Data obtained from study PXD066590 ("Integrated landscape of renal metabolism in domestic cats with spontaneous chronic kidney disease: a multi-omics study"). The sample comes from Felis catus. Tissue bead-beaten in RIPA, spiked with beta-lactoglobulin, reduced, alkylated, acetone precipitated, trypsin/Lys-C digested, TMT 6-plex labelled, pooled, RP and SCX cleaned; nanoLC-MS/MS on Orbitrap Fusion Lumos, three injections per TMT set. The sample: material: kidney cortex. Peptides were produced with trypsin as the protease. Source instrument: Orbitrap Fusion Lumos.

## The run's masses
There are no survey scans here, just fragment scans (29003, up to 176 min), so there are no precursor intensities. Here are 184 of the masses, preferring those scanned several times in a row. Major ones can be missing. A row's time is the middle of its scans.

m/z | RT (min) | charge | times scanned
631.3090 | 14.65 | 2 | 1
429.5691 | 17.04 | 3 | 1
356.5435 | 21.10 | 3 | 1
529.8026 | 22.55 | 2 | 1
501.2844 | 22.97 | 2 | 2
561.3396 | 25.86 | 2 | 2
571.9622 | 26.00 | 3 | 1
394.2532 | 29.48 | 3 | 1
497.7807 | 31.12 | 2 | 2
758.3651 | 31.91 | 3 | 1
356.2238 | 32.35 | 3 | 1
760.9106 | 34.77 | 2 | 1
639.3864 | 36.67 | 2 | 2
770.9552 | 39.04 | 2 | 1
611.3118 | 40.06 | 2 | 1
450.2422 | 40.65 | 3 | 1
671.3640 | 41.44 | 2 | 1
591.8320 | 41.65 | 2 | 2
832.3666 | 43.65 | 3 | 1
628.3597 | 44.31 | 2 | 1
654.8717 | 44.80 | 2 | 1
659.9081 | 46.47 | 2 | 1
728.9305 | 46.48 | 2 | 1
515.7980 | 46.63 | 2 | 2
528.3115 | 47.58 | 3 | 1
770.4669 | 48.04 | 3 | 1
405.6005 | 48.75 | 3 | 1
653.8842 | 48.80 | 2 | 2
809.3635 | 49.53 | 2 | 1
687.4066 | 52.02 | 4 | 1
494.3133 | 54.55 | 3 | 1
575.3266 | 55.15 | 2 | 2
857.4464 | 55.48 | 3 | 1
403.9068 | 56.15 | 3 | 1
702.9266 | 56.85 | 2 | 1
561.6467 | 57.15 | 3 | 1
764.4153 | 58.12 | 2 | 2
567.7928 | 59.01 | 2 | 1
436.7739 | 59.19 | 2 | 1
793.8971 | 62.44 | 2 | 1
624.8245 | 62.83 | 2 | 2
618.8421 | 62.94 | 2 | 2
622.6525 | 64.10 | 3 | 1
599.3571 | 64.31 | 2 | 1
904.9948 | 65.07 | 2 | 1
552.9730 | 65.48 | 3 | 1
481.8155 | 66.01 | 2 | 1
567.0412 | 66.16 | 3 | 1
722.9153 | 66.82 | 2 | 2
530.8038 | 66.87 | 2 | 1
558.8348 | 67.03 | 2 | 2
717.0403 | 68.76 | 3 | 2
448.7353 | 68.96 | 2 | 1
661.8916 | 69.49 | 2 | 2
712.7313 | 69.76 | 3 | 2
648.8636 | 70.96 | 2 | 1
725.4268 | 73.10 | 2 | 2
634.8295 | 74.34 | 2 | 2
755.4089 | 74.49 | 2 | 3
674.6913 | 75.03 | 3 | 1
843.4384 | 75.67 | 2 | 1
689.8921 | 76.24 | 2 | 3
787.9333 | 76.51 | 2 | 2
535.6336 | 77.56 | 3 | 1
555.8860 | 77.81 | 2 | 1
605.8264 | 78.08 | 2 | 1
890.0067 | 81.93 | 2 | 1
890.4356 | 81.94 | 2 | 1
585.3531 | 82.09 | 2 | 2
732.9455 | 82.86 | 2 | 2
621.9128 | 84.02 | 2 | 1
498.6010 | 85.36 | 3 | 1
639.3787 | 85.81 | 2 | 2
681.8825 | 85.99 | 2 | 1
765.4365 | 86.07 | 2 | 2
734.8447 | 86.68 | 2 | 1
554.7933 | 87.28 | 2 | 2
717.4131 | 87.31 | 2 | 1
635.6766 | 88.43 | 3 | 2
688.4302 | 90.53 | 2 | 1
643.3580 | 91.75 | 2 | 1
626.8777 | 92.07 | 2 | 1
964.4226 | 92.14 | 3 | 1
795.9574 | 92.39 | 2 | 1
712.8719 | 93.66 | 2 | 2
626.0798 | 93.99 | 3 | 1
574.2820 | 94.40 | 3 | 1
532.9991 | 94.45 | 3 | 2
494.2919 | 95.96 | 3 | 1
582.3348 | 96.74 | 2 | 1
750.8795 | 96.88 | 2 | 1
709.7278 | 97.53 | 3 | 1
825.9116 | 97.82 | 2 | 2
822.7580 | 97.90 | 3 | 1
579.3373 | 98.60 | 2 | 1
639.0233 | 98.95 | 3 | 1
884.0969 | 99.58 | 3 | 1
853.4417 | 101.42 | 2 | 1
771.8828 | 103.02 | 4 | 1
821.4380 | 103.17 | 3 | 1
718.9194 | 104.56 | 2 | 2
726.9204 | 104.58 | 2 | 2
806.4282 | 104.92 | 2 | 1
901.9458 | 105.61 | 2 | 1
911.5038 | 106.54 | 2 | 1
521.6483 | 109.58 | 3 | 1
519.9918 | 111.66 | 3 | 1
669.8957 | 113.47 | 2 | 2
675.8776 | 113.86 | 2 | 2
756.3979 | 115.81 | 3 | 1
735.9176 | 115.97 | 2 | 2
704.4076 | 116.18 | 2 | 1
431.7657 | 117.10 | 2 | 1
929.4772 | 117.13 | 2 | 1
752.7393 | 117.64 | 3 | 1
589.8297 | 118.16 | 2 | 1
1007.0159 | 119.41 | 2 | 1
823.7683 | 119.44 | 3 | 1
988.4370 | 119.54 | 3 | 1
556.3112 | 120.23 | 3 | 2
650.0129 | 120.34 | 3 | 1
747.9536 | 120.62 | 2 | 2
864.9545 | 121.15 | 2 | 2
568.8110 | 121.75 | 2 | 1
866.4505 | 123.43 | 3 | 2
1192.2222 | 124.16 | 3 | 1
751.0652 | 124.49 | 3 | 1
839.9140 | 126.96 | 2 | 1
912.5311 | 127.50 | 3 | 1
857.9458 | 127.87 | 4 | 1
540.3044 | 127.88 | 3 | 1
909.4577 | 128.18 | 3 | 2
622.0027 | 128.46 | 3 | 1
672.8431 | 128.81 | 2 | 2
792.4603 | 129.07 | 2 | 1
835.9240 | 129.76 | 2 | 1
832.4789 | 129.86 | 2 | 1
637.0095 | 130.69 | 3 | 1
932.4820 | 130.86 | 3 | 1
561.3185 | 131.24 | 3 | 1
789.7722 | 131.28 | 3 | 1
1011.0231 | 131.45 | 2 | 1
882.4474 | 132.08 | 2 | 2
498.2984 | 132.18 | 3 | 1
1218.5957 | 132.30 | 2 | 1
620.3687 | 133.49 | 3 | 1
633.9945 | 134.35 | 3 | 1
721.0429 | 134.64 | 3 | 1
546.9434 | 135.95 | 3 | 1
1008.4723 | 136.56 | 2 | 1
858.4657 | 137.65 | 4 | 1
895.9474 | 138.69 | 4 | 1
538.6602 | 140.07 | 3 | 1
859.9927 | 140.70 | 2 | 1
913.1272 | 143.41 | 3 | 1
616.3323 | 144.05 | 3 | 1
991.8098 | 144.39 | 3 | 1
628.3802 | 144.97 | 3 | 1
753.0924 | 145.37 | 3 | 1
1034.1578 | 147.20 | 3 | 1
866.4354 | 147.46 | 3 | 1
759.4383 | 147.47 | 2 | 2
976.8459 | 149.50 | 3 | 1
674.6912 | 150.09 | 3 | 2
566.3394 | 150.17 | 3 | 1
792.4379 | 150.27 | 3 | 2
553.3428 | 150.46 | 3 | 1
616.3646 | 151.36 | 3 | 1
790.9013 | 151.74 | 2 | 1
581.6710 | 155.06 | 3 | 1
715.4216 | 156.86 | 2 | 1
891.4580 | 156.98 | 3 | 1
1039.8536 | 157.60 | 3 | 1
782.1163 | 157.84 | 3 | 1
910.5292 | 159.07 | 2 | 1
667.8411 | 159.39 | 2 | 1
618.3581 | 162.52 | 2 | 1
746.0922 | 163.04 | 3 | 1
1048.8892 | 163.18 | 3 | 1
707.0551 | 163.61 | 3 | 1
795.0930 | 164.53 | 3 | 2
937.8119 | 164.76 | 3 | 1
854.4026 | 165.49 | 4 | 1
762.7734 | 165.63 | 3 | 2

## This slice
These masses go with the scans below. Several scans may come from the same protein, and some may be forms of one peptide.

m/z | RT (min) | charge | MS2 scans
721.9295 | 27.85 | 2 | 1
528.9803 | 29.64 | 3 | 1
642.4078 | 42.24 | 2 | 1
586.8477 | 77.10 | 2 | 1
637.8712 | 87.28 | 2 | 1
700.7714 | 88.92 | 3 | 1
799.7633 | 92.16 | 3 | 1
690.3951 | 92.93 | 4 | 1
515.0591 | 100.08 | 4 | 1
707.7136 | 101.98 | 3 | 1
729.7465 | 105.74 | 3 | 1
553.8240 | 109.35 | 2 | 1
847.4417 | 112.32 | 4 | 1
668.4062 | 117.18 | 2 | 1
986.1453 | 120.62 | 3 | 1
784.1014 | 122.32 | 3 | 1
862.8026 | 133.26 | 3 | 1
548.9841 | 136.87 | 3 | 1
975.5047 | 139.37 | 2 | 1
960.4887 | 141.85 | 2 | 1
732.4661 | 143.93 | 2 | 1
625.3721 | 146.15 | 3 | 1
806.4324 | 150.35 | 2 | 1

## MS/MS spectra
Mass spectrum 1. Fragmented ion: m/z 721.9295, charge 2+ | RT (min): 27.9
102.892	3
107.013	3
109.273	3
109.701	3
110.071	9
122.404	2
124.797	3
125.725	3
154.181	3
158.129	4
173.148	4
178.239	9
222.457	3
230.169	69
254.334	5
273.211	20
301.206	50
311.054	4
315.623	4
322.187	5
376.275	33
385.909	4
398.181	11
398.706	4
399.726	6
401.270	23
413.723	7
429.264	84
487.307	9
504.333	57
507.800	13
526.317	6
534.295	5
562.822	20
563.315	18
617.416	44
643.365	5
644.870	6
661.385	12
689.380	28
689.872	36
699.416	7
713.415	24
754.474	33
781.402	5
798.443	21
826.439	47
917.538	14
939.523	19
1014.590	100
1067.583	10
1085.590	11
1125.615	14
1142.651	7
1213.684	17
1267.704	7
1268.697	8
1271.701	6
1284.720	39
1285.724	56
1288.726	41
Match: [TMT6plex]-AQPYHIQK[TMT6plex]
Confidence: almost certain, 99%
Source protein: Long-chain-fatty-acid--CoA ligase ACSBG1 (ACSBG1, A0ABI7Z3X1)
Ion assignments: H immonium (110.07) | tag ion (230.17) | a1 (273.21) | b1 (301.21) | y1 (376.28) | internal PYH (398.18) | a2 (401.27) | b5++ (413.72) | b2 (429.26) | y2-NH3 (487.31) | y2 (504.33) | y6++ (507.80) | b3 (526.32) | b7++ (534.30) | y7-NH3++ (563.32) | y3 (617.42) | a4 (661.39) | b4 (689.38) | prec-NH3++ (713.42) | y4 (754.47) | a5 (798.44) | b5 (826.44) | y5 (917.54) | b6 (939.52) | y6 (1014.59) | b7 (1067.58) | y7-NH3 (1125.62) | y7 (1142.65)

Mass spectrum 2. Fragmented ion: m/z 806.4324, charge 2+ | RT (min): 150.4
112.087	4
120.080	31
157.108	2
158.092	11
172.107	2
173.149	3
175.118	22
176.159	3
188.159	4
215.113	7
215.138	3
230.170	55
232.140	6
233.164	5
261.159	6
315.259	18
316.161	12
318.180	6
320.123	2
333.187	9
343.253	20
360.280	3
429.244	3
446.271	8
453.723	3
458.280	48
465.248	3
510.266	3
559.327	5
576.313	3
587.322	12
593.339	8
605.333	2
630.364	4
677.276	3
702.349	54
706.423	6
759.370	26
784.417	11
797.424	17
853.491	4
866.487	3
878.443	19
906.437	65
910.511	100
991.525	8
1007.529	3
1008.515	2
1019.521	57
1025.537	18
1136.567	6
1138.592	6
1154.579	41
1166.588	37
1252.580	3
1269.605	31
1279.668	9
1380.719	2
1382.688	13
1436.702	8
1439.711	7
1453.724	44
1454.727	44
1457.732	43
Match: [TMT6plex]-LDEDGFLFITGR
Confidence: almost certain, 99%
Source protein: Long-chain-fatty-acid--CoA ligase ACSBG1 (ACSBG1, A0ABI7Z3X1)
Ion assignments: R-NH3 immonium (112.09) | F immonium (120.08) | y1-H2O (157.11) | y1-NH3 (158.09) | y1 (175.12) | y2-NH3 (215.11) | internal IT (215.14) | tag ion (230.17) | y2 (232.14) | internal FL-CO (233.16) | internal FL (261.16) | a1 (315.26) | y3-NH3 (316.16) | internal GFL (318.18) | internal DGF (320.12) | y3 (333.19) | b1 (343.25) | y4-NH3 (429.24) | y4 (446.27) | b2 (458.28) | internal GFLF (465.25) | a3 (559.33) | y5-NH3 (576.31) | b3 (587.32) | y5 (593.34) | b4 (702.35) | y6 (706.42) | b5 (759.37) | prec-H2O++ (797.42) | y7 (853.49) | a6 (878.44) | b6 (906.44) | y8 (910.51) | a7 (991.53) | y9-H2O (1007.53) | y9-NH3 (1008.52) | b7 (1019.52) | y9 (1025.54) | y10-H2O (1136.57) | a8 (1138.59) | y10 (1154.58) | b8 (1166.59) | y11-NH3 (1252.58) | y11 (1269.61) | b9 (1279.67) | b10 (1380.72)

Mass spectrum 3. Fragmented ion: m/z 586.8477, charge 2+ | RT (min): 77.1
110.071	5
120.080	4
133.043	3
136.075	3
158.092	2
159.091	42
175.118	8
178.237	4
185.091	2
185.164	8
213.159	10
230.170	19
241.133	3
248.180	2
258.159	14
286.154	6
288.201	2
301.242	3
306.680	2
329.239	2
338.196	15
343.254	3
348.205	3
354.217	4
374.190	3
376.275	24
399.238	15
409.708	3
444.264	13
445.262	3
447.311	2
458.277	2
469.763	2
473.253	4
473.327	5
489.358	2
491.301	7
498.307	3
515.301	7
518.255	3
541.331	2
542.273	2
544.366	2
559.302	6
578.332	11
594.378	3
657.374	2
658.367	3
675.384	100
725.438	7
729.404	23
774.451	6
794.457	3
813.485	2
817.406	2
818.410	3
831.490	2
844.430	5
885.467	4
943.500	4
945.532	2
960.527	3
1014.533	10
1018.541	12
Match: LVWVPSDK[TMT6plex]
Confidence: almost certain, 99%
Source protein: Myosin-9 (MYH9, A0ABI7YXZ1)
Ion assignments: W immonium (159.09) | internal PS (185.09) | a2 (185.16) | b2 (213.16) | tag ion (230.17) | internal VW-CO (258.16) | internal VW (286.15) | y4++ (338.20) | y1 (376.28) | b3 (399.24) | y2 (491.30) | b4 (498.31) | y3 (578.33) | y4-H2O (657.37) | y4 (675.38) | y5 (774.45) | y6-NH3 (943.50) | y6 (960.53)

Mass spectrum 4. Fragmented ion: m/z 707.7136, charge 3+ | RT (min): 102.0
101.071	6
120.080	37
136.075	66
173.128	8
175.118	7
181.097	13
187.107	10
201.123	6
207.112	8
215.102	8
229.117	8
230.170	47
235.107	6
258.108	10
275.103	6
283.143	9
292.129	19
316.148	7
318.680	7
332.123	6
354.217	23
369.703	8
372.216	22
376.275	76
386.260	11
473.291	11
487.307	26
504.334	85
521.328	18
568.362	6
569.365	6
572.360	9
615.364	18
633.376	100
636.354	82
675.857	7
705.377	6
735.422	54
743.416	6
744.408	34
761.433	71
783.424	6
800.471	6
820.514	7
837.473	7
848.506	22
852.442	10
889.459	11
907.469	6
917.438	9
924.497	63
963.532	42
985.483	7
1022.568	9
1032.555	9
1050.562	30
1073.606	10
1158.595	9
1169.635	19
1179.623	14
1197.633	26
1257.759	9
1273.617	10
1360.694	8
Match: YK[TMT6plex]DVIDSFYQEQK[TMT6plex]
Confidence: almost certain, 99%
Source protein: Long-chain-fatty-acid--CoA ligase ACSBG1 (ACSBG1, A0ABI7Z3X1)
Ion assignments: Q immonium (101.07) | F immonium (120.08) | Y immonium (136.08) | internal DV-CO (187.11) | internal ID-CO (201.12) | internal SF-CO (207.11) | internal DV (215.10) | internal ID (229.12) | tag ion (230.17) | internal SF (235.11) | internal QE (258.11) | internal YQ (292.13) | internal IDS (316.15) | b3++ (318.68) | y4-H2O++ (372.22) | y1 (376.28) | internal K[TMT6plex]D (473.29) | y2-NH3 (487.31) | y2 (504.33) | b2 (521.33) | internal K[TMT6plex]DV (572.36) | y3-H2O (615.36) | y3 (633.38) | b3 (636.35) | b4 (735.42) | y4-H2O (743.42) | y4-NH3 (744.41) | y4 (761.43) | a5 (820.51) | b5 (848.51) | y5-NH3 (907.47) | y5 (924.50) | b6 (963.53) | a7 (1022.57) | b7-H2O (1032.56) | b7 (1050.56) | y7 (1158.60) | a8 (1169.64) | b8-H2O (1179.62) | b8 (1197.63) | y8 (1273.62) | b9 (1360.69)

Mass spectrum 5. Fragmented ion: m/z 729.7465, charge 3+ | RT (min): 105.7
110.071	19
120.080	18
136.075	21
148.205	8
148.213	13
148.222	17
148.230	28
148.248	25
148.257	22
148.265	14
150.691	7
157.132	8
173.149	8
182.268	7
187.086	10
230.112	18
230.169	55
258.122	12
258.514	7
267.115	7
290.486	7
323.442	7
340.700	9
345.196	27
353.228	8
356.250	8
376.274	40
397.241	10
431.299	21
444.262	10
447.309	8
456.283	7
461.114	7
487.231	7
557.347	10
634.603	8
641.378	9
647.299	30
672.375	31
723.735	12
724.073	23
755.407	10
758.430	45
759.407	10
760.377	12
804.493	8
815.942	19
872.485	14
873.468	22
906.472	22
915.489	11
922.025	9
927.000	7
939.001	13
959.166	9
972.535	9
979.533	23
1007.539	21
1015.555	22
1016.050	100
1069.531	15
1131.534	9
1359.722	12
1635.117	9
Match: [TMT6plex]-DVIDSFYQEQK[TMT6plex]K[TMT6plex]
Confidence: almost certain, 99%
Source protein: Long-chain-fatty-acid--CoA ligase ACSBG1 (ACSBG1, A0ABI7Z3X1)
Ion assignments: F immonium (120.08) | Y immonium (136.08) | tag ion (230.17) | b1 (345.20) | y1 (376.27) | y3++ (431.30) | b2 (444.26) | b3 (557.35) | y6++ (641.38) | b4 (672.38) | prec-H2O+++ (723.74) | prec-NH3+++ (724.07) | y8++ (758.43) | b5 (759.41) | y9++ (815.94) | y10++ (872.49) | b6 (906.47) | y11++ (922.03) | b7 (1069.53)

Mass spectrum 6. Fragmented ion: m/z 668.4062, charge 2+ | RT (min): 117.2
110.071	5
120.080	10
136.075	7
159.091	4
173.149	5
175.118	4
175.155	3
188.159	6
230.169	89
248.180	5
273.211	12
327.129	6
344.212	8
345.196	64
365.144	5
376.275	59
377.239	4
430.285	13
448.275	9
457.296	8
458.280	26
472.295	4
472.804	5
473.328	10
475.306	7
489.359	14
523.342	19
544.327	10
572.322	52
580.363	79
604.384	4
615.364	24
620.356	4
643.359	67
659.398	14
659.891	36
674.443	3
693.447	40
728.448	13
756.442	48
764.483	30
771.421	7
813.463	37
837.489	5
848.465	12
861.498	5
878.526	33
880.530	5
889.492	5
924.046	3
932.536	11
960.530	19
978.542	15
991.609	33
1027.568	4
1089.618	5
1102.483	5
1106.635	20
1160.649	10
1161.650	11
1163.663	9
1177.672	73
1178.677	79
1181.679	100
Match: [TMT6plex]-DLNALGFK[TMT6plex]
Confidence: almost certain, 99%
Source protein: Long-chain-fatty-acid--CoA ligase ACSBG1 (ACSBG1, A0ABI7Z3X1)
Ion assignments: F immonium (120.08) | tag ion (230.17) | b1 (345.20) | y1 (376.28) | a2 (430.29) | b2 (458.28) | y2 (523.34) | a3 (544.33) | b3 (572.32) | y3 (580.36) | a4 (615.36) | b4 (643.36) | prec-H2O++ (659.40) | prec-NH3++ (659.89) | y4 (693.45) | a5 (728.45) | b5 (756.44) | y5 (764.48) | b6 (813.46) | y6-NH3 (861.50) | y6 (878.53) | a7 (932.54) | b7 (960.53) | y7 (991.61)

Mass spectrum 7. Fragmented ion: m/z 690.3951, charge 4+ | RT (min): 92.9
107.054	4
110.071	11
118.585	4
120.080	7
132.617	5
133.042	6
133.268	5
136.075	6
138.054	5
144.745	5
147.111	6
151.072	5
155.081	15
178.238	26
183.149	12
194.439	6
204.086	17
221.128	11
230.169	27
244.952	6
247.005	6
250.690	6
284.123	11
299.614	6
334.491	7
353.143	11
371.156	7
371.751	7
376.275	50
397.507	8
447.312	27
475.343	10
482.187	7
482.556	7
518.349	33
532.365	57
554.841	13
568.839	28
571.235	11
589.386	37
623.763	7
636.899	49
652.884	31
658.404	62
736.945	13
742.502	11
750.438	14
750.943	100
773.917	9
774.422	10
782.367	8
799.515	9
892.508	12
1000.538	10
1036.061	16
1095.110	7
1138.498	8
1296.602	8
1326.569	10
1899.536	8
Match: [TMT6plex]-TETFAK[TMT6plex]PAPVPGESEAVAAAK[TMT6plex]
Confidence: almost certain, 99%
Source protein: General vesicular transport factor p115 (USO1, A0ABI7X9N0)
Ion assignments: F immonium (120.08) | tag ion (230.17) | internal PGE (284.12) | internal PGES (371.16) | y1 (376.28) | y2 (447.31) | y3 (518.35) | b6++ (568.84) | internal PGESEA (571.24) | y4 (589.39) | b8++ (652.88) | b10++ (750.94) | b13++ (892.51) | b15++ (1000.54) | b16++ (1036.06)

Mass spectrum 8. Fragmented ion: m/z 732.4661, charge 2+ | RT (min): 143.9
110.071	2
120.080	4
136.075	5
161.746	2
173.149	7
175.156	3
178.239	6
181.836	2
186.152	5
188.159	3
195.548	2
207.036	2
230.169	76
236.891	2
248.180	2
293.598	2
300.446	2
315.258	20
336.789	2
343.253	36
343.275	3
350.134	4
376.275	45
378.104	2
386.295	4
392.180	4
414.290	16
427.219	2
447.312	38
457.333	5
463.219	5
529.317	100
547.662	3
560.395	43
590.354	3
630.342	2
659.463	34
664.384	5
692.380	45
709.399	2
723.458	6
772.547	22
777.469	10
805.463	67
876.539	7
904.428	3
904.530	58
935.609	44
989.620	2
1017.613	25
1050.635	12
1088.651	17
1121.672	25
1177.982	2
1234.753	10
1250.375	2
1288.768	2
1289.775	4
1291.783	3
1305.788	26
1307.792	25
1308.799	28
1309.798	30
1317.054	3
Match: [TMT6plex]-LADYLVLAK[TMT6plex]
Confidence: almost certain, 99%
Source protein: Long-chain-fatty-acid--CoA ligase ACSBG1 (ACSBG1, A0ABI7Z3X1)
Ion assignments: Y immonium (136.08) | tag ion (230.17) | a1 (315.26) | b1 (343.25) | internal ADY (350.13) | y1 (376.28) | a2 (386.30) | internal DYL (392.18) | b2 (414.29) | y2 (447.31) | internal ADYL (463.22) | b3 (529.32) | y3 (560.40) | y4 (659.46) | a4 (664.38) | b4 (692.38) | prec-H2O++ (723.46) | y5 (772.55) | a5 (777.47) | b5 (805.46) | a6 (876.54) | b6 (904.53) | y6 (935.61) | a7 (989.62) | b7 (1017.61) | y7 (1050.64) | b8 (1088.65) | y8 (1121.67)

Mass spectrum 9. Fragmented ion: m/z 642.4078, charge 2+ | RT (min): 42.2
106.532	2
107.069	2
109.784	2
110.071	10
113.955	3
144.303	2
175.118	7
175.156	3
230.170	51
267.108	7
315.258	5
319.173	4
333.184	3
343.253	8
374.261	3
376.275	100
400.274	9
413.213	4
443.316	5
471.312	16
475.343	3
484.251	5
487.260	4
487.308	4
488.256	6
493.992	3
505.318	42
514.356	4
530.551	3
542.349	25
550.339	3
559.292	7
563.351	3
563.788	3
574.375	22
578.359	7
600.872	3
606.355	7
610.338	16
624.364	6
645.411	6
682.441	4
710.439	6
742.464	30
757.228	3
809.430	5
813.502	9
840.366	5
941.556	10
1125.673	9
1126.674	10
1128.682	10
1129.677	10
Match: [TMT6plex]-LGAAPAPTK[TMT6plex]
Confidence: almost certain, 99%
Source protein: Vacuolar protein sorting-associated protein 18 homolog (VPS18, A0ABI7XHG3)
Ion assignments: tag ion (230.17) | a1 (315.26) | b1 (343.25) | y1 (376.28) | b2 (400.27) | a3 (443.32) | b3 (471.31) | a4 (514.36) | b4 (542.35) | y3 (574.38) | y4 (645.41) | a6 (682.44) | b6 (710.44) | y5 (742.46) | y6 (813.50) | y8 (941.56)

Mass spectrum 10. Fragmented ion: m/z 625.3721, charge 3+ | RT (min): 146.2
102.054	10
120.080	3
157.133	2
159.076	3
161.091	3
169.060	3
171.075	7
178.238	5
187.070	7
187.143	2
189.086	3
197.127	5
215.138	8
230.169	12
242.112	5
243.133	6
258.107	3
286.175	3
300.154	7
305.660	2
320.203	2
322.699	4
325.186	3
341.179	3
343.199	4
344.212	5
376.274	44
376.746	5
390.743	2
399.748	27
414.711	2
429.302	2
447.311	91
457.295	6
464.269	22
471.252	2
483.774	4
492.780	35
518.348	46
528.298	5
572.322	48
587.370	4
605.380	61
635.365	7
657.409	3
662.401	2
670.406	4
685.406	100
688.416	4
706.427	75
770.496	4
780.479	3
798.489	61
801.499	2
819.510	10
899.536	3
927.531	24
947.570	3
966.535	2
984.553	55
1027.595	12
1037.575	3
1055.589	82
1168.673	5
Match: [TMT6plex]-NLDLLEGAITSAAK[TMT6plex]
Confidence: almost certain, 99%
Source protein: Pantetheinase (VNN1, A0ABI7XA64)
Ion assignments: E immonium (102.05) | internal SA (159.08) | internal TS-CO (161.09) | internal EG-H2O (169.06) | internal TS-H2O (171.08) | internal EG (187.07) | internal IT-CO (187.14) | internal TS (189.09) | internal IT-H2O (197.13) | internal IT (215.14) | tag ion (230.17) | internal LE (243.13) | internal EGA (258.11) | internal AIT (286.18) | internal LEG (300.15) | internal GAIT (343.20) | b1 (344.21) | y1 (376.27) | a2 (429.30) | y2 (447.31) | b2 (457.30) | y3 (518.35) | b3 (572.32) | y4-H2O (587.37) | y4 (605.38) | a4 (657.41) | b4 (685.41) | y5-H2O (688.42) | y5 (706.43) | a5 (770.50) | b5-H2O (780.48) | b5 (798.49) | y6-H2O (801.50) | y6 (819.51) | a6 (899.54) | b6 (927.53) | y8 (947.57) | b7-H2O (966.54) | b7 (984.55) | a8 (1027.60) | b8-H2O (1037.58) | b8 (1055.59) | b9 (1168.67)

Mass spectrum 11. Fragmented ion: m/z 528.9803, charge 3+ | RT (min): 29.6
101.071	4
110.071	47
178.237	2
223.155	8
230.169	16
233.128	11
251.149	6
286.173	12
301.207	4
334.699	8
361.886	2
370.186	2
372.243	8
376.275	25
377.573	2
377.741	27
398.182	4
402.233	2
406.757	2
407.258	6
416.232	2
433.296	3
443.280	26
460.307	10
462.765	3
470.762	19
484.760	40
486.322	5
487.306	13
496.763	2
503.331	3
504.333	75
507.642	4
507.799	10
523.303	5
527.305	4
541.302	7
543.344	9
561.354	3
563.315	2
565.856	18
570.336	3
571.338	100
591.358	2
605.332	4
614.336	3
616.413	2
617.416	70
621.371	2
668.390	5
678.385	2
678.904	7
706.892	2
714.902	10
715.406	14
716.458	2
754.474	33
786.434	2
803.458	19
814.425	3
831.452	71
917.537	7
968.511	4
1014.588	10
Against scan 1, this peptide measures about 142.07 Da heavier. Recurring here: scan 1's b1, y1, y2, y3, y4, y5, y6 and y6++. Shifted by that mass, divided by the ion's charge: scan 1's b2 to 571.34 (b4 here), b3 to 668.39 (b5 here), b4 to 831.45 (b6 here), b5 to 968.51 (b7 here), b5++ to 484.76 (b7++ here).
Match: [TMT6plex]-AAAQPYHIQK[TMT6plex]
Confidence: almost certain, 99%
Source protein: Long-chain-fatty-acid--CoA ligase ACSBG1 (ACSBG1, A0ABI7Z3X1)
Ion assignments: Q immonium (101.07) | H immonium (110.07) | internal HI-CO (223.16) | tag ion (230.17) | internal HI (251.15) | b1 (301.21) | b2 (372.24) | y1 (376.28) | y4++ (377.74) | internal PYH (398.18) | b3 (443.28) | b7++ (484.76) | y2-H2O (486.32) | y2-NH3 (487.31) | y2 (504.33) | y6++ (507.80) | prec-NH3+++ (523.30) | b8++ (541.30) | a4 (543.34) | y7-NH3++ (563.32) | b4 (571.34) | b9++ (605.33) | y3 (617.42) | b5 (668.39) | y4 (754.47) | a6 (803.46) | b6-NH3 (814.43) | b6 (831.45) | y5 (917.54) | b7 (968.51) | y6 (1014.59)

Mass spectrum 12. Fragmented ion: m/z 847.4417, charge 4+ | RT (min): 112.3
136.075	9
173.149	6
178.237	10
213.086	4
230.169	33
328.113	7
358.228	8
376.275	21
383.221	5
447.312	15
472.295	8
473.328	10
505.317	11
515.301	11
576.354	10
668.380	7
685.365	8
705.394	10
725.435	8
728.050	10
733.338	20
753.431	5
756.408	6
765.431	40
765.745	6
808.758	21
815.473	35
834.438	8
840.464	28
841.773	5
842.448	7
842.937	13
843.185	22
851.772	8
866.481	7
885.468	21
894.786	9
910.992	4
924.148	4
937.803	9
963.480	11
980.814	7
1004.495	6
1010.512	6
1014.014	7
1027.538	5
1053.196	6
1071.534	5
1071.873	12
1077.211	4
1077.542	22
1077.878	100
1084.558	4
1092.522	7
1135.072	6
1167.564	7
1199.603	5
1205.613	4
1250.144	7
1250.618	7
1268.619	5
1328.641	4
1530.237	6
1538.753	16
Match: [TMT6plex]-QMEDEK[TMT6plex]NSFK[TMT6plex]EQLEEEEEAK[TMT6plex]
Confidence: almost certain, 99%
Source protein: Myosin-9 (MYH9, A0ABI7YXZ1)
Ion assignments: tag ion (230.17) | b1 (358.23) | y1 (376.28) | y2 (447.31) | y3 (576.35) | b11+++ (685.37) | y4 (705.39) | b12+++ (728.05) | b4 (733.34) | b13+++ (765.75) | b14+++ (808.76) | y5 (834.44) | prec-H2O++++ (842.94) | prec-NH3++++ (843.19) | b15+++ (851.77) | y16+++ (885.47) | b16+++ (894.79) | b17+++ (937.80) | y6 (963.48) | b18+++ (980.81) | b19+++ (1004.50) | y19+++ (1010.51) | b11++ (1027.54) | y14++ (1084.56) | y7 (1092.52) | y8 (1205.61)

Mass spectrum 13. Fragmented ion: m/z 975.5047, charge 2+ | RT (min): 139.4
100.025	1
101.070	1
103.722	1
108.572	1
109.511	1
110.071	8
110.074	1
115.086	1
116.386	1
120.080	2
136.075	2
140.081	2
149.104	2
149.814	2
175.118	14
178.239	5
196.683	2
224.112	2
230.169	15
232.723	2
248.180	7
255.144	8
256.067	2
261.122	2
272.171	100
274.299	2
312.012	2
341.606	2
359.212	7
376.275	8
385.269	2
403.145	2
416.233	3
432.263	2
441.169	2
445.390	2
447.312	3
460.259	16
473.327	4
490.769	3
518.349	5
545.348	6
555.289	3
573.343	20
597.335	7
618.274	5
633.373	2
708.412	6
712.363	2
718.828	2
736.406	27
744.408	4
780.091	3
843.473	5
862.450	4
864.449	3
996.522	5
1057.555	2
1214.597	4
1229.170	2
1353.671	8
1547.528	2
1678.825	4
Match: [TMT6plex]-ETIYPYLEDIPDPR
Confidence: almost certain, 99%
Source protein: Pantetheinase (VNN1, A0ABI7XA64)
Ion assignments: Y immonium (136.08) | y1 (175.12) | tag ion (230.17) | y2-NH3 (255.14) | internal YP (261.12) | y2 (272.17) | b1 (359.21) | a2 (432.26) | b2 (460.26) | a3 (545.35) | b3 (573.34) | y5 (597.34) | internal PYLED (618.27) | a4 (708.41) | y6 (712.36) | b4 (736.41) | b6 (996.52) | y10 (1214.60) | b9 (1353.67) | b12 (1678.83)

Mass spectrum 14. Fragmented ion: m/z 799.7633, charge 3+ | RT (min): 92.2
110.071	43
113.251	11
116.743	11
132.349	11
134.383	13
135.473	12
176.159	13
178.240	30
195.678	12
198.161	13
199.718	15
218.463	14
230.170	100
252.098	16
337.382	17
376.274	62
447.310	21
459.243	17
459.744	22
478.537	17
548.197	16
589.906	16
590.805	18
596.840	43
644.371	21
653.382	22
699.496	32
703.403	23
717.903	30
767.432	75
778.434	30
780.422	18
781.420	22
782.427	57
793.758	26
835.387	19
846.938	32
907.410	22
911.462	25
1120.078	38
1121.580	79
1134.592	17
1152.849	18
Match: [TMT6plex]-NSFK[TMT6plex]EQLEEEEEAK[TMT6plex]
Confidence: almost certain, 99%
Source protein: Myosin-9 (MYH9, A0ABI7YXZ1)
Ion assignments: tag ion (230.17) | y1 (376.27) | y2 (447.31) | b6++ (596.84) | b7-H2O++ (644.37) | b7++ (653.38) | b8++ (717.90) | b9++ (782.43) | prec-H2O+++ (793.76) | b10++ (846.94) | b11++ (911.46)

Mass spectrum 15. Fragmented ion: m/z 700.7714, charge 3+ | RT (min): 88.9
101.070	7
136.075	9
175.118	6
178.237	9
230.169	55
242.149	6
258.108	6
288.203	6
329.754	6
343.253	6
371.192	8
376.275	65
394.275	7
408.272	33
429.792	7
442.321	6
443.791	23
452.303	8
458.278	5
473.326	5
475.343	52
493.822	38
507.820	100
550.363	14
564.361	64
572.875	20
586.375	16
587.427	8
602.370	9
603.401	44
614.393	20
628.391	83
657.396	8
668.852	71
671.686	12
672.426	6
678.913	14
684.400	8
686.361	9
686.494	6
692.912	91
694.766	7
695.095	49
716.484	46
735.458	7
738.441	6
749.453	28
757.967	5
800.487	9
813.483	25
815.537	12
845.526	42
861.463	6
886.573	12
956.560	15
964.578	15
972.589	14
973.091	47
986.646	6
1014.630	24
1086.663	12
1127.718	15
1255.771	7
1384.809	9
Match: [TMT6plex]-K[TMT6plex]VEAQLQELQVK[TMT6plex]
Confidence: almost certain, 99%
Source protein: Myosin-9 (MYH9, A0ABI7YXZ1)
Ion assignments: Q immonium (101.07) | tag ion (230.17) | internal QL (242.15) | internal QE (258.11) | internal LQE (371.19) | y1 (376.28) | b3++ (408.27) | b4++ (443.79) | y2 (475.34) | b5++ (507.82) | b6++ (564.36) | y3-NH3 (586.38) | b1 (587.43) | y3 (603.40) | b7++ (628.39) | b8-NH3++ (684.40) | b2 (686.49) | b8++ (692.91) | prec-H2O+++ (694.77) | prec-NH3+++ (695.10) | y4 (716.48) | b9++ (749.45) | b10++ (813.48) | b3 (815.54) | y5 (845.53) | b4 (886.57) | y6-NH3 (956.56) | b5 (1014.63) | y7 (1086.66) | b6 (1127.72) | b7 (1255.77) | b8 (1384.81)
Likely interfering peptide: [TMT6plex]-LVVMQPEK[TMT6plex], 2+, precursor 701.43. Ions: b2 (442.32) | y3 (602.37) | b4 (672.43) | b5 (800.49) | y5 (861.46)

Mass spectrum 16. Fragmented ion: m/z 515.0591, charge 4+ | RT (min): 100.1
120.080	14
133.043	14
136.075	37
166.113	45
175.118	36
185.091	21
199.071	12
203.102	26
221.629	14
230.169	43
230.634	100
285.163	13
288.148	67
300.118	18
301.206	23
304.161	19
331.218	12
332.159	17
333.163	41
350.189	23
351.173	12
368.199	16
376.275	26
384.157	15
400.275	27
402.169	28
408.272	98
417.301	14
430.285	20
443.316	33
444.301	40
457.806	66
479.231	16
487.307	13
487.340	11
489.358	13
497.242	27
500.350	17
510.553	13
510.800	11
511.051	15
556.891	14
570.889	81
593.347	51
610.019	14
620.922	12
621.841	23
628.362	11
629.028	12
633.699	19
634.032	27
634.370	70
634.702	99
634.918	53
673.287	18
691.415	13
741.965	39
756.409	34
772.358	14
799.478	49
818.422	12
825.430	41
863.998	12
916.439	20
Match: [TMT6plex]-LK[TMT6plex]DVLLQVDDERR
Confidence: almost certain, 99%
Source protein: Myosin-9 (MYH9, A0ABI7YXZ1)
Ion assignments: y2++ (166.11) | y1 (175.12) | y3-H2O++ (221.63) | tag ion (230.17) | y3++ (230.63) | y4++ (288.15) | y2 (331.22) | b3++ (408.27) | b4++ (457.81) | prec-H2O++++ (510.55) | prec-NH3++++ (510.80) | prec-NH3++++ isotope (511.05) | b6++ (570.89) | y10++ (621.84) | b7++ (634.92) | y5-NH3 (673.29) | b9++ (741.97) | y6-NH3 (772.36) | b10++ (799.48) | b11++ (864.00)

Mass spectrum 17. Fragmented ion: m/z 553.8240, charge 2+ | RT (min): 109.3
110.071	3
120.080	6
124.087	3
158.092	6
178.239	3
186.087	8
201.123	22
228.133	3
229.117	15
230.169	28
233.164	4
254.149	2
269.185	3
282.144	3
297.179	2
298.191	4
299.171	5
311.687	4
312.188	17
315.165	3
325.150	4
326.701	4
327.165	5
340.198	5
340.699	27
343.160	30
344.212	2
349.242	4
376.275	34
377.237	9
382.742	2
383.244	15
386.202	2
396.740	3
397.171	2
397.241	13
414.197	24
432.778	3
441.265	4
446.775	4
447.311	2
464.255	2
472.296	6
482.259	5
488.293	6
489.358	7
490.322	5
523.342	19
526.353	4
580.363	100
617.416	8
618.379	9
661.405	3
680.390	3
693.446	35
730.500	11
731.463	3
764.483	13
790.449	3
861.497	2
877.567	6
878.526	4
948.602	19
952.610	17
Against scan 6, this peptide measures about 229.16 Da lighter. Shared peaks include scan 6's y1, y2, y3, y4, y5 and y6. Moved by the same mass: that scan's b2 to 229.12, b3 to 343.16, b4 to 414.20.
Match: DLNALGFK[TMT6plex]
Confidence: almost certain, 99%
Source protein: Long-chain-fatty-acid--CoA ligase ACSBG1 (ACSBG1, A0ABI7Z3X1)
Ion assignments: F immonium (120.08) | internal NA-CO (158.09) | internal NA (186.09) | a2 (201.12) | internal LN (228.13) | b2 (229.12) | tag ion (230.17) | internal LNA (299.17) | a3 (315.17) | b3-H2O (325.15) | b3 (343.16) | y1 (376.28) | y5++ (382.74) | a4 (386.20) | b4-NH3 (397.17) | b4 (414.20) | y2 (523.34) | y3 (580.36) | y4 (693.45) | y5 (764.48) | y6-NH3 (861.50) | y6 (878.53)

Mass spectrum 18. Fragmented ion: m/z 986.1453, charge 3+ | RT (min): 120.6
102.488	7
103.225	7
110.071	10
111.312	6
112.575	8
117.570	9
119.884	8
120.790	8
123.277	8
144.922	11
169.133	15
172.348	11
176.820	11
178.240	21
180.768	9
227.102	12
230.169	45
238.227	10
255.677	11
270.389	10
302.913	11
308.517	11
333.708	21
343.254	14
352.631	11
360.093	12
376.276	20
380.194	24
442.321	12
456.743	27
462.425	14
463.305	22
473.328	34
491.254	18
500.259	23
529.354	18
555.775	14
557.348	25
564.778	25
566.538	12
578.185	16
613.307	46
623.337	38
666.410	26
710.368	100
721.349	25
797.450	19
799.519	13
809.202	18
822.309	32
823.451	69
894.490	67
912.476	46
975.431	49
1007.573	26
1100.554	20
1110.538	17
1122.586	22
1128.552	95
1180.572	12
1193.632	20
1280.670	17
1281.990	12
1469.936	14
Match: [TMT6plex]-LVSHMDSEPFSGC[Carbamidomethyl]SADLALSC[Carbamidomethyl]SK[TMT6plex]
Confidence: almost certain, 99%
Source protein: Caspase recruitment domain-containing protein (MAVS, A0ABI8AKZ1)
Ion assignments: H immonium (110.07) | internal EP (227.10) | tag ion (230.17) | b4++ (333.71) | b1 (343.25) | y1 (376.28) | b2 (442.32) | b6++ (456.74) | y2 (463.31) | b7-H2O++ (491.25) | b7++ (500.26) | b3 (529.35) | b8-H2O++ (555.78) | b8++ (564.78) | b9++ (613.31) | y3 (623.34) | b4 (666.41) | y4 (710.37) | b11-H2O++ (721.35) | b5 (797.45) | y5 (823.45) | y6 (894.49) | b6 (912.48) | b16++ (975.43) | y7 (1007.57) | a8 (1100.55) | b8-H2O (1110.54) | y8 (1122.59) | b8 (1128.55) | y9 (1193.63) | y10 (1280.67)

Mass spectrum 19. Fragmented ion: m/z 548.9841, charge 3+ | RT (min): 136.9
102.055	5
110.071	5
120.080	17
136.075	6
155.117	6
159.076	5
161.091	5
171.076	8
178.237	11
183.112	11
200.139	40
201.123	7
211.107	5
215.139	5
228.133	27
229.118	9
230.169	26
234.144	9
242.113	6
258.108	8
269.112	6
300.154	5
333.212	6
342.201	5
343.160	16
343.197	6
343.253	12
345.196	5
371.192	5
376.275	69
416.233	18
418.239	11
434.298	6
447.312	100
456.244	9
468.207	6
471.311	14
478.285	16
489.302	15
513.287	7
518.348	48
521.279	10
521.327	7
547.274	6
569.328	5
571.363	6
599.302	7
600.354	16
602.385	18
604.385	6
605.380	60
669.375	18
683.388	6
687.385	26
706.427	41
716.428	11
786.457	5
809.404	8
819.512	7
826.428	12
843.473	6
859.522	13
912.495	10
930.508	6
Compared with scan 10, this peptide measures about 229.16 Da lighter. Recurring here: that scan's y1, y2, y3, y4, y5 and y6. Shifted by that mass: scan 10's b2 to 228.13, b3 to 343.16, b4 to 456.24, b5 to 569.33, b8 to 826.43.
Match: NLDLLEGAITSAAK[TMT6plex]
Confidence: almost certain, 99%
Source protein: Pantetheinase (VNN1, A0ABI7XA64)
Ion assignments: E immonium (102.06) | internal SA (159.08) | a2 (200.14) | internal LD-CO (201.12) | b2-NH3 (211.11) | internal IT (215.14) | b2 (228.13) | internal LD (229.12) | tag ion (230.17) | internal EGA (258.11) | internal LEG (300.15) | internal LDL (342.20) | b3 (343.16) | internal GAIT (343.20) | internal LEGA (371.19) | y1 (376.28) | y2 (447.31) | b4 (456.24) | y3 (518.35) | b5 (569.33) | y4 (605.38) | y5 (706.43) | b8-NH3 (809.40) | y6 (819.51) | b8 (826.43)

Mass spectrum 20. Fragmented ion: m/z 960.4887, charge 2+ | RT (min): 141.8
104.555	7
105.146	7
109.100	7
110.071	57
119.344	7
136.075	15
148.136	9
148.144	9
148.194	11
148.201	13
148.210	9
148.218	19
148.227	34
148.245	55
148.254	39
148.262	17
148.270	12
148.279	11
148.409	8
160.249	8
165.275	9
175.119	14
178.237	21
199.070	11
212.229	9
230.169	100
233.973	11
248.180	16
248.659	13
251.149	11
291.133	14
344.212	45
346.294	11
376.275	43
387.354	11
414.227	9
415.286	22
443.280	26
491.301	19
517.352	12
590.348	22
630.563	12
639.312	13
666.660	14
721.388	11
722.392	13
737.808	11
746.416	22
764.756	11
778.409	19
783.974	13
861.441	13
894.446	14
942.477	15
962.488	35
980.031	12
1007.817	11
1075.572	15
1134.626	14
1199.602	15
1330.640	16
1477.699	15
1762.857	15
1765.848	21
Match: [TMT6plex]-NVFMGYLN[Deamidated]MEDK[TMT6plex]
Confidence: more likely than not, 75%
Source protein: Long-chain-fatty-acid--CoA ligase ACSBG1 (ACSBG1, A0ABI7Z3X1), if the peptide is right
Ion assignments: Y immonium (136.08) | tag ion (230.17) | b1 (344.21) | y1 (376.28) | a2 (415.29) | b2 (443.28) | y2 (491.30) | b3 (590.35) | b4 (721.39) | b5 (778.41) | y10 (1477.70)

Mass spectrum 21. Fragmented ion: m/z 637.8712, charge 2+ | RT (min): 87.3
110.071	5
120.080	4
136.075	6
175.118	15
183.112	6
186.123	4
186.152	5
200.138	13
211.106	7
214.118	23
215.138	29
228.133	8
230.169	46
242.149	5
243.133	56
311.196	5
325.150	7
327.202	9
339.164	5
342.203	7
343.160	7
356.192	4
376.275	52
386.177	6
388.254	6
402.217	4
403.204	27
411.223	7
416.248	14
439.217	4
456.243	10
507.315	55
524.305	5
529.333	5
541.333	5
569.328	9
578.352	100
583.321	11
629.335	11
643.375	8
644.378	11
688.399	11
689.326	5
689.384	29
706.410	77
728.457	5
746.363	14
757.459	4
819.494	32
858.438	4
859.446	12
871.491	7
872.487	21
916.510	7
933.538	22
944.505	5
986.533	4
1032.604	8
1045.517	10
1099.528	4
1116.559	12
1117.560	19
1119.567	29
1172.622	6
Match: LEVNLQAMK[TMT6plex]
Confidence: almost certain, 99%
Source protein: Myosin-9 (MYH9, A0ABI7YXZ1)
Ion assignments: internal VN-CO (186.12) | internal NL-CO (200.14) | internal VN (214.12) | a2 (215.14) | internal NL (228.13) | tag ion (230.17) | internal LQ (242.15) | b2 (243.13) | internal EVN-H2O (325.15) | internal VNL (327.20) | b3 (342.20) | internal EVN (343.16) | internal NLQ (356.19) | y1 (376.28) | b4-NH3 (439.22) | b4 (456.24) | y2 (507.32) | a5 (541.33) | b5 (569.33) | y3 (578.35) | y4-H2O (688.40) | y4-NH3 (689.38) | y4 (706.41) | y5 (819.49) | y6-NH3 (916.51) | y6 (933.54) | y7 (1032.60)

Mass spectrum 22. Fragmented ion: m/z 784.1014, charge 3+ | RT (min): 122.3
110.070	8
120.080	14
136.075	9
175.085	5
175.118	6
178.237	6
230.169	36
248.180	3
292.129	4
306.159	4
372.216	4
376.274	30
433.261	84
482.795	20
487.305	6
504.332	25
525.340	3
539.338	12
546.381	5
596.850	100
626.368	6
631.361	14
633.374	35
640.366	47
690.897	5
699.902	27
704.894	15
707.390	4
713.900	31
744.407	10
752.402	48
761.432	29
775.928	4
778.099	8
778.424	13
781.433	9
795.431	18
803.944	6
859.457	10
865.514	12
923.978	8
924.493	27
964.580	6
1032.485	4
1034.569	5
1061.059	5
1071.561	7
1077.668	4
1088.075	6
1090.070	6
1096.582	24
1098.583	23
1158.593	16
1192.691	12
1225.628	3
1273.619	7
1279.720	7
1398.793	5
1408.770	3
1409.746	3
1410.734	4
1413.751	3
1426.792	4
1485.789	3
Compared with scan 4, this peptide measures about 229.16 Da heavier. The peaks in common include that scan's y1, y2, y3, y4, y5, y7 and y8. Shifted by that mass, divided by the ion's charge: that scan's b3 to 865.51, b3++ to 433.26, b4 to 964.58, b5 to 1077.67, b6 to 1192.69.
Match: [TMT6plex]-YK[TMT6plex]DVIDSFYQEQK[TMT6plex]
Confidence: almost certain, 99%
Source protein: Long-chain-fatty-acid--CoA ligase ACSBG1 (ACSBG1, A0ABI7Z3X1)
Ion assignments: F immonium (120.08) | Y immonium (136.08) | tag ion (230.17) | internal YQ (292.13) | y4-H2O++ (372.22) | y1 (376.27) | b3++ (433.26) | b4++ (482.80) | y2-NH3 (487.31) | y2 (504.33) | b5++ (539.34) | b6++ (596.85) | b7-H2O++ (631.36) | y3 (633.37) | b7++ (640.37) | b8-H2O++ (704.89) | b8++ (713.90) | y4-NH3 (744.41) | y4 (761.43) | prec-H2O+++ (778.10) | prec-NH3+++ (778.42) | b9++ (795.43) | b10++ (859.46) | b3 (865.51) | b11++ (923.98) | y5 (924.49) | b4 (964.58) | y6 (1071.56) | b5 (1077.67) | y7 (1158.59) | b6 (1192.69) | y8 (1273.62) | b7 (1279.72) | a8 (1398.79) | b8-H2O (1408.77) | b8 (1426.79)

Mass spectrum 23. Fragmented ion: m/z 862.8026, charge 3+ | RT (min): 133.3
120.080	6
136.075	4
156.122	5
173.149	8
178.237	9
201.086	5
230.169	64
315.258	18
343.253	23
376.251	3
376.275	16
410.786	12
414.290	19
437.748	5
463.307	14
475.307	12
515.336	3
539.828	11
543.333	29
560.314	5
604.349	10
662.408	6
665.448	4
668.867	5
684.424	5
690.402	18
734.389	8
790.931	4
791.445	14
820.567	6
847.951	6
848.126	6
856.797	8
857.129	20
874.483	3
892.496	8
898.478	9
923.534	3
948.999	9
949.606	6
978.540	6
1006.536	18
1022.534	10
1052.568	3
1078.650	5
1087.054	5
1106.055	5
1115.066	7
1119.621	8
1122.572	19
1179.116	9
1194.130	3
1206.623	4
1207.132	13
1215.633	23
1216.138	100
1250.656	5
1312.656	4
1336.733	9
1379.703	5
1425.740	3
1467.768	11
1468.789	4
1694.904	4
Match: [TMT6plex]-IAEFTTNLMEEEEK[TMT6plex]SK[TMT6plex]
Confidence: almost certain, 99%
Source protein: Myosin-9 (MYH9, A0ABI7YXZ1)
Ion assignments: F immonium (120.08) | internal AE (201.09) | tag ion (230.17) | a1 (315.26) | b1 (343.25) | y1 (376.28) | y3++ (410.79) | b2 (414.29) | y2 (463.31) | y4++ (475.31) | a3 (515.34) | y5++ (539.83) | b3 (543.33) | y6++ (604.35) | a4 (662.41) | y7++ (668.87) | b4 (690.40) | y8++ (734.39) | y9++ (790.93) | b5 (791.45) | y3 (820.57) | y10++ (847.95) | prec-H2O+++ (856.80) | prec-NH3+++ (857.13) | b6-H2O (874.48) | b6 (892.50) | y11++ (898.48) | y12++ (949.00) | y4 (949.61) | a7 (978.54) | b7 (1006.54) | y13++ (1022.53) | y5 (1078.65) | y14++ (1087.05) | b15++ (1106.06) | b8 (1119.62) | y15++ (1122.57) | b9 (1250.66) | y7 (1336.73) | b10 (1379.70) | y8 (1467.77) | y10 (1694.90)

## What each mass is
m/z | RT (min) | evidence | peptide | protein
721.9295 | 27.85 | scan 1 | [TMT6plex]-AQPYHIQK[TMT6plex] | ACSBG1
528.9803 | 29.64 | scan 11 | [TMT6plex]-AAAQPYHIQK[TMT6plex] | ACSBG1
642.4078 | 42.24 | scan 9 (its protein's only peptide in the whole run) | [TMT6plex]-LGAAPAPTK[TMT6plex] | VPS18 (rests on one peptide)
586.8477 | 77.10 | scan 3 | LVWVPSDK[TMT6plex] | MYH9
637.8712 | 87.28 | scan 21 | LEVNLQAMK[TMT6plex] | MYH9
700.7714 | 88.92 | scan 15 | [TMT6plex]-K[TMT6plex]VEAQLQELQVK[TMT6plex] | MYH9
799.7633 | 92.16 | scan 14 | [TMT6plex]-NSFK[TMT6plex]EQLEEEEEAK[TMT6plex] | MYH9
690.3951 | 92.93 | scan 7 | [TMT6plex]-TETFAK[TMT6plex]PAPVPGESEAVAAAK[TMT6plex] | USO1
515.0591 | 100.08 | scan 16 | [TMT6plex]-LK[TMT6plex]DVLLQVDDERR | MYH9
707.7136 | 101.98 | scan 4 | YK[TMT6plex]DVIDSFYQEQK[TMT6plex] | ACSBG1
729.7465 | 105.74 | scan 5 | [TMT6plex]-DVIDSFYQEQK[TMT6plex]K[TMT6plex] | ACSBG1
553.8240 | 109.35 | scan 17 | DLNALGFK[TMT6plex] | ACSBG1
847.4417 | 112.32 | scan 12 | [TMT6plex]-QMEDEK[TMT6plex]NSFK[TMT6plex]EQLEEEEEAK[TMT6plex] | MYH9
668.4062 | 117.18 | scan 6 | [TMT6plex]-DLNALGFK[TMT6plex] | ACSBG1
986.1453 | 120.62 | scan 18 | [TMT6plex]-LVSHMDSEPFSGC[Carbamidomethyl]SADLALSC[Carbamidomethyl]SK[TMT6plex] | MAVS
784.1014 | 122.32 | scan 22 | [TMT6plex]-YK[TMT6plex]DVIDSFYQEQK[TMT6plex] | ACSBG1
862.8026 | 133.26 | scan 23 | [TMT6plex]-IAEFTTNLMEEEEK[TMT6plex]SK[TMT6plex] | MYH9
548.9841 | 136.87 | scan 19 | NLDLLEGAITSAAK[TMT6plex] | VNN1
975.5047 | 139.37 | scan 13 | [TMT6plex]-ETIYPYLEDIPDPR | VNN1
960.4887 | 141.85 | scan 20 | [TMT6plex]-NVFMGYLN[Deamidated]MEDK[TMT6plex] (uncertain) | ACSBG1, if the peptide is right
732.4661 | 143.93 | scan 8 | [TMT6plex]-LADYLVLAK[TMT6plex] | ACSBG1
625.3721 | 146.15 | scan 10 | [TMT6plex]-NLDLLEGAITSAAK[TMT6plex] | VNN1
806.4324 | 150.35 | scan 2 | [TMT6plex]-LDEDGFLFITGR | ACSBG1

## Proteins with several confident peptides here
- Scans 1, 2, 4, 5, 6, 8, 11, 17 and 22: 7 peptides of Long-chain-fatty-acid--CoA ligase ACSBG1 (ACSBG1, A0ABI7Z3X1). These scans cover residues 186-193, 495-503, 622-633, 740-749 and 779-792 of its 792 residues. Scan 20 may belong here too.
- Scans 3, 12, 14, 15, 16, 21 and 23: 7 peptides of Myosin-9 (MYH9, A0ABI7YXZ1). These scans cover residues 31-38, 1022-1037, 1270-1281, 1354-1373, 1579-1587 and 1865-1877 of its 1981 residues.
- Scans 10, 13 and 19: 2 peptides of Pantetheinase (VNN1, A0ABI7XA64). These scans cover residues 57-70 and 91-104 of its 519 residues.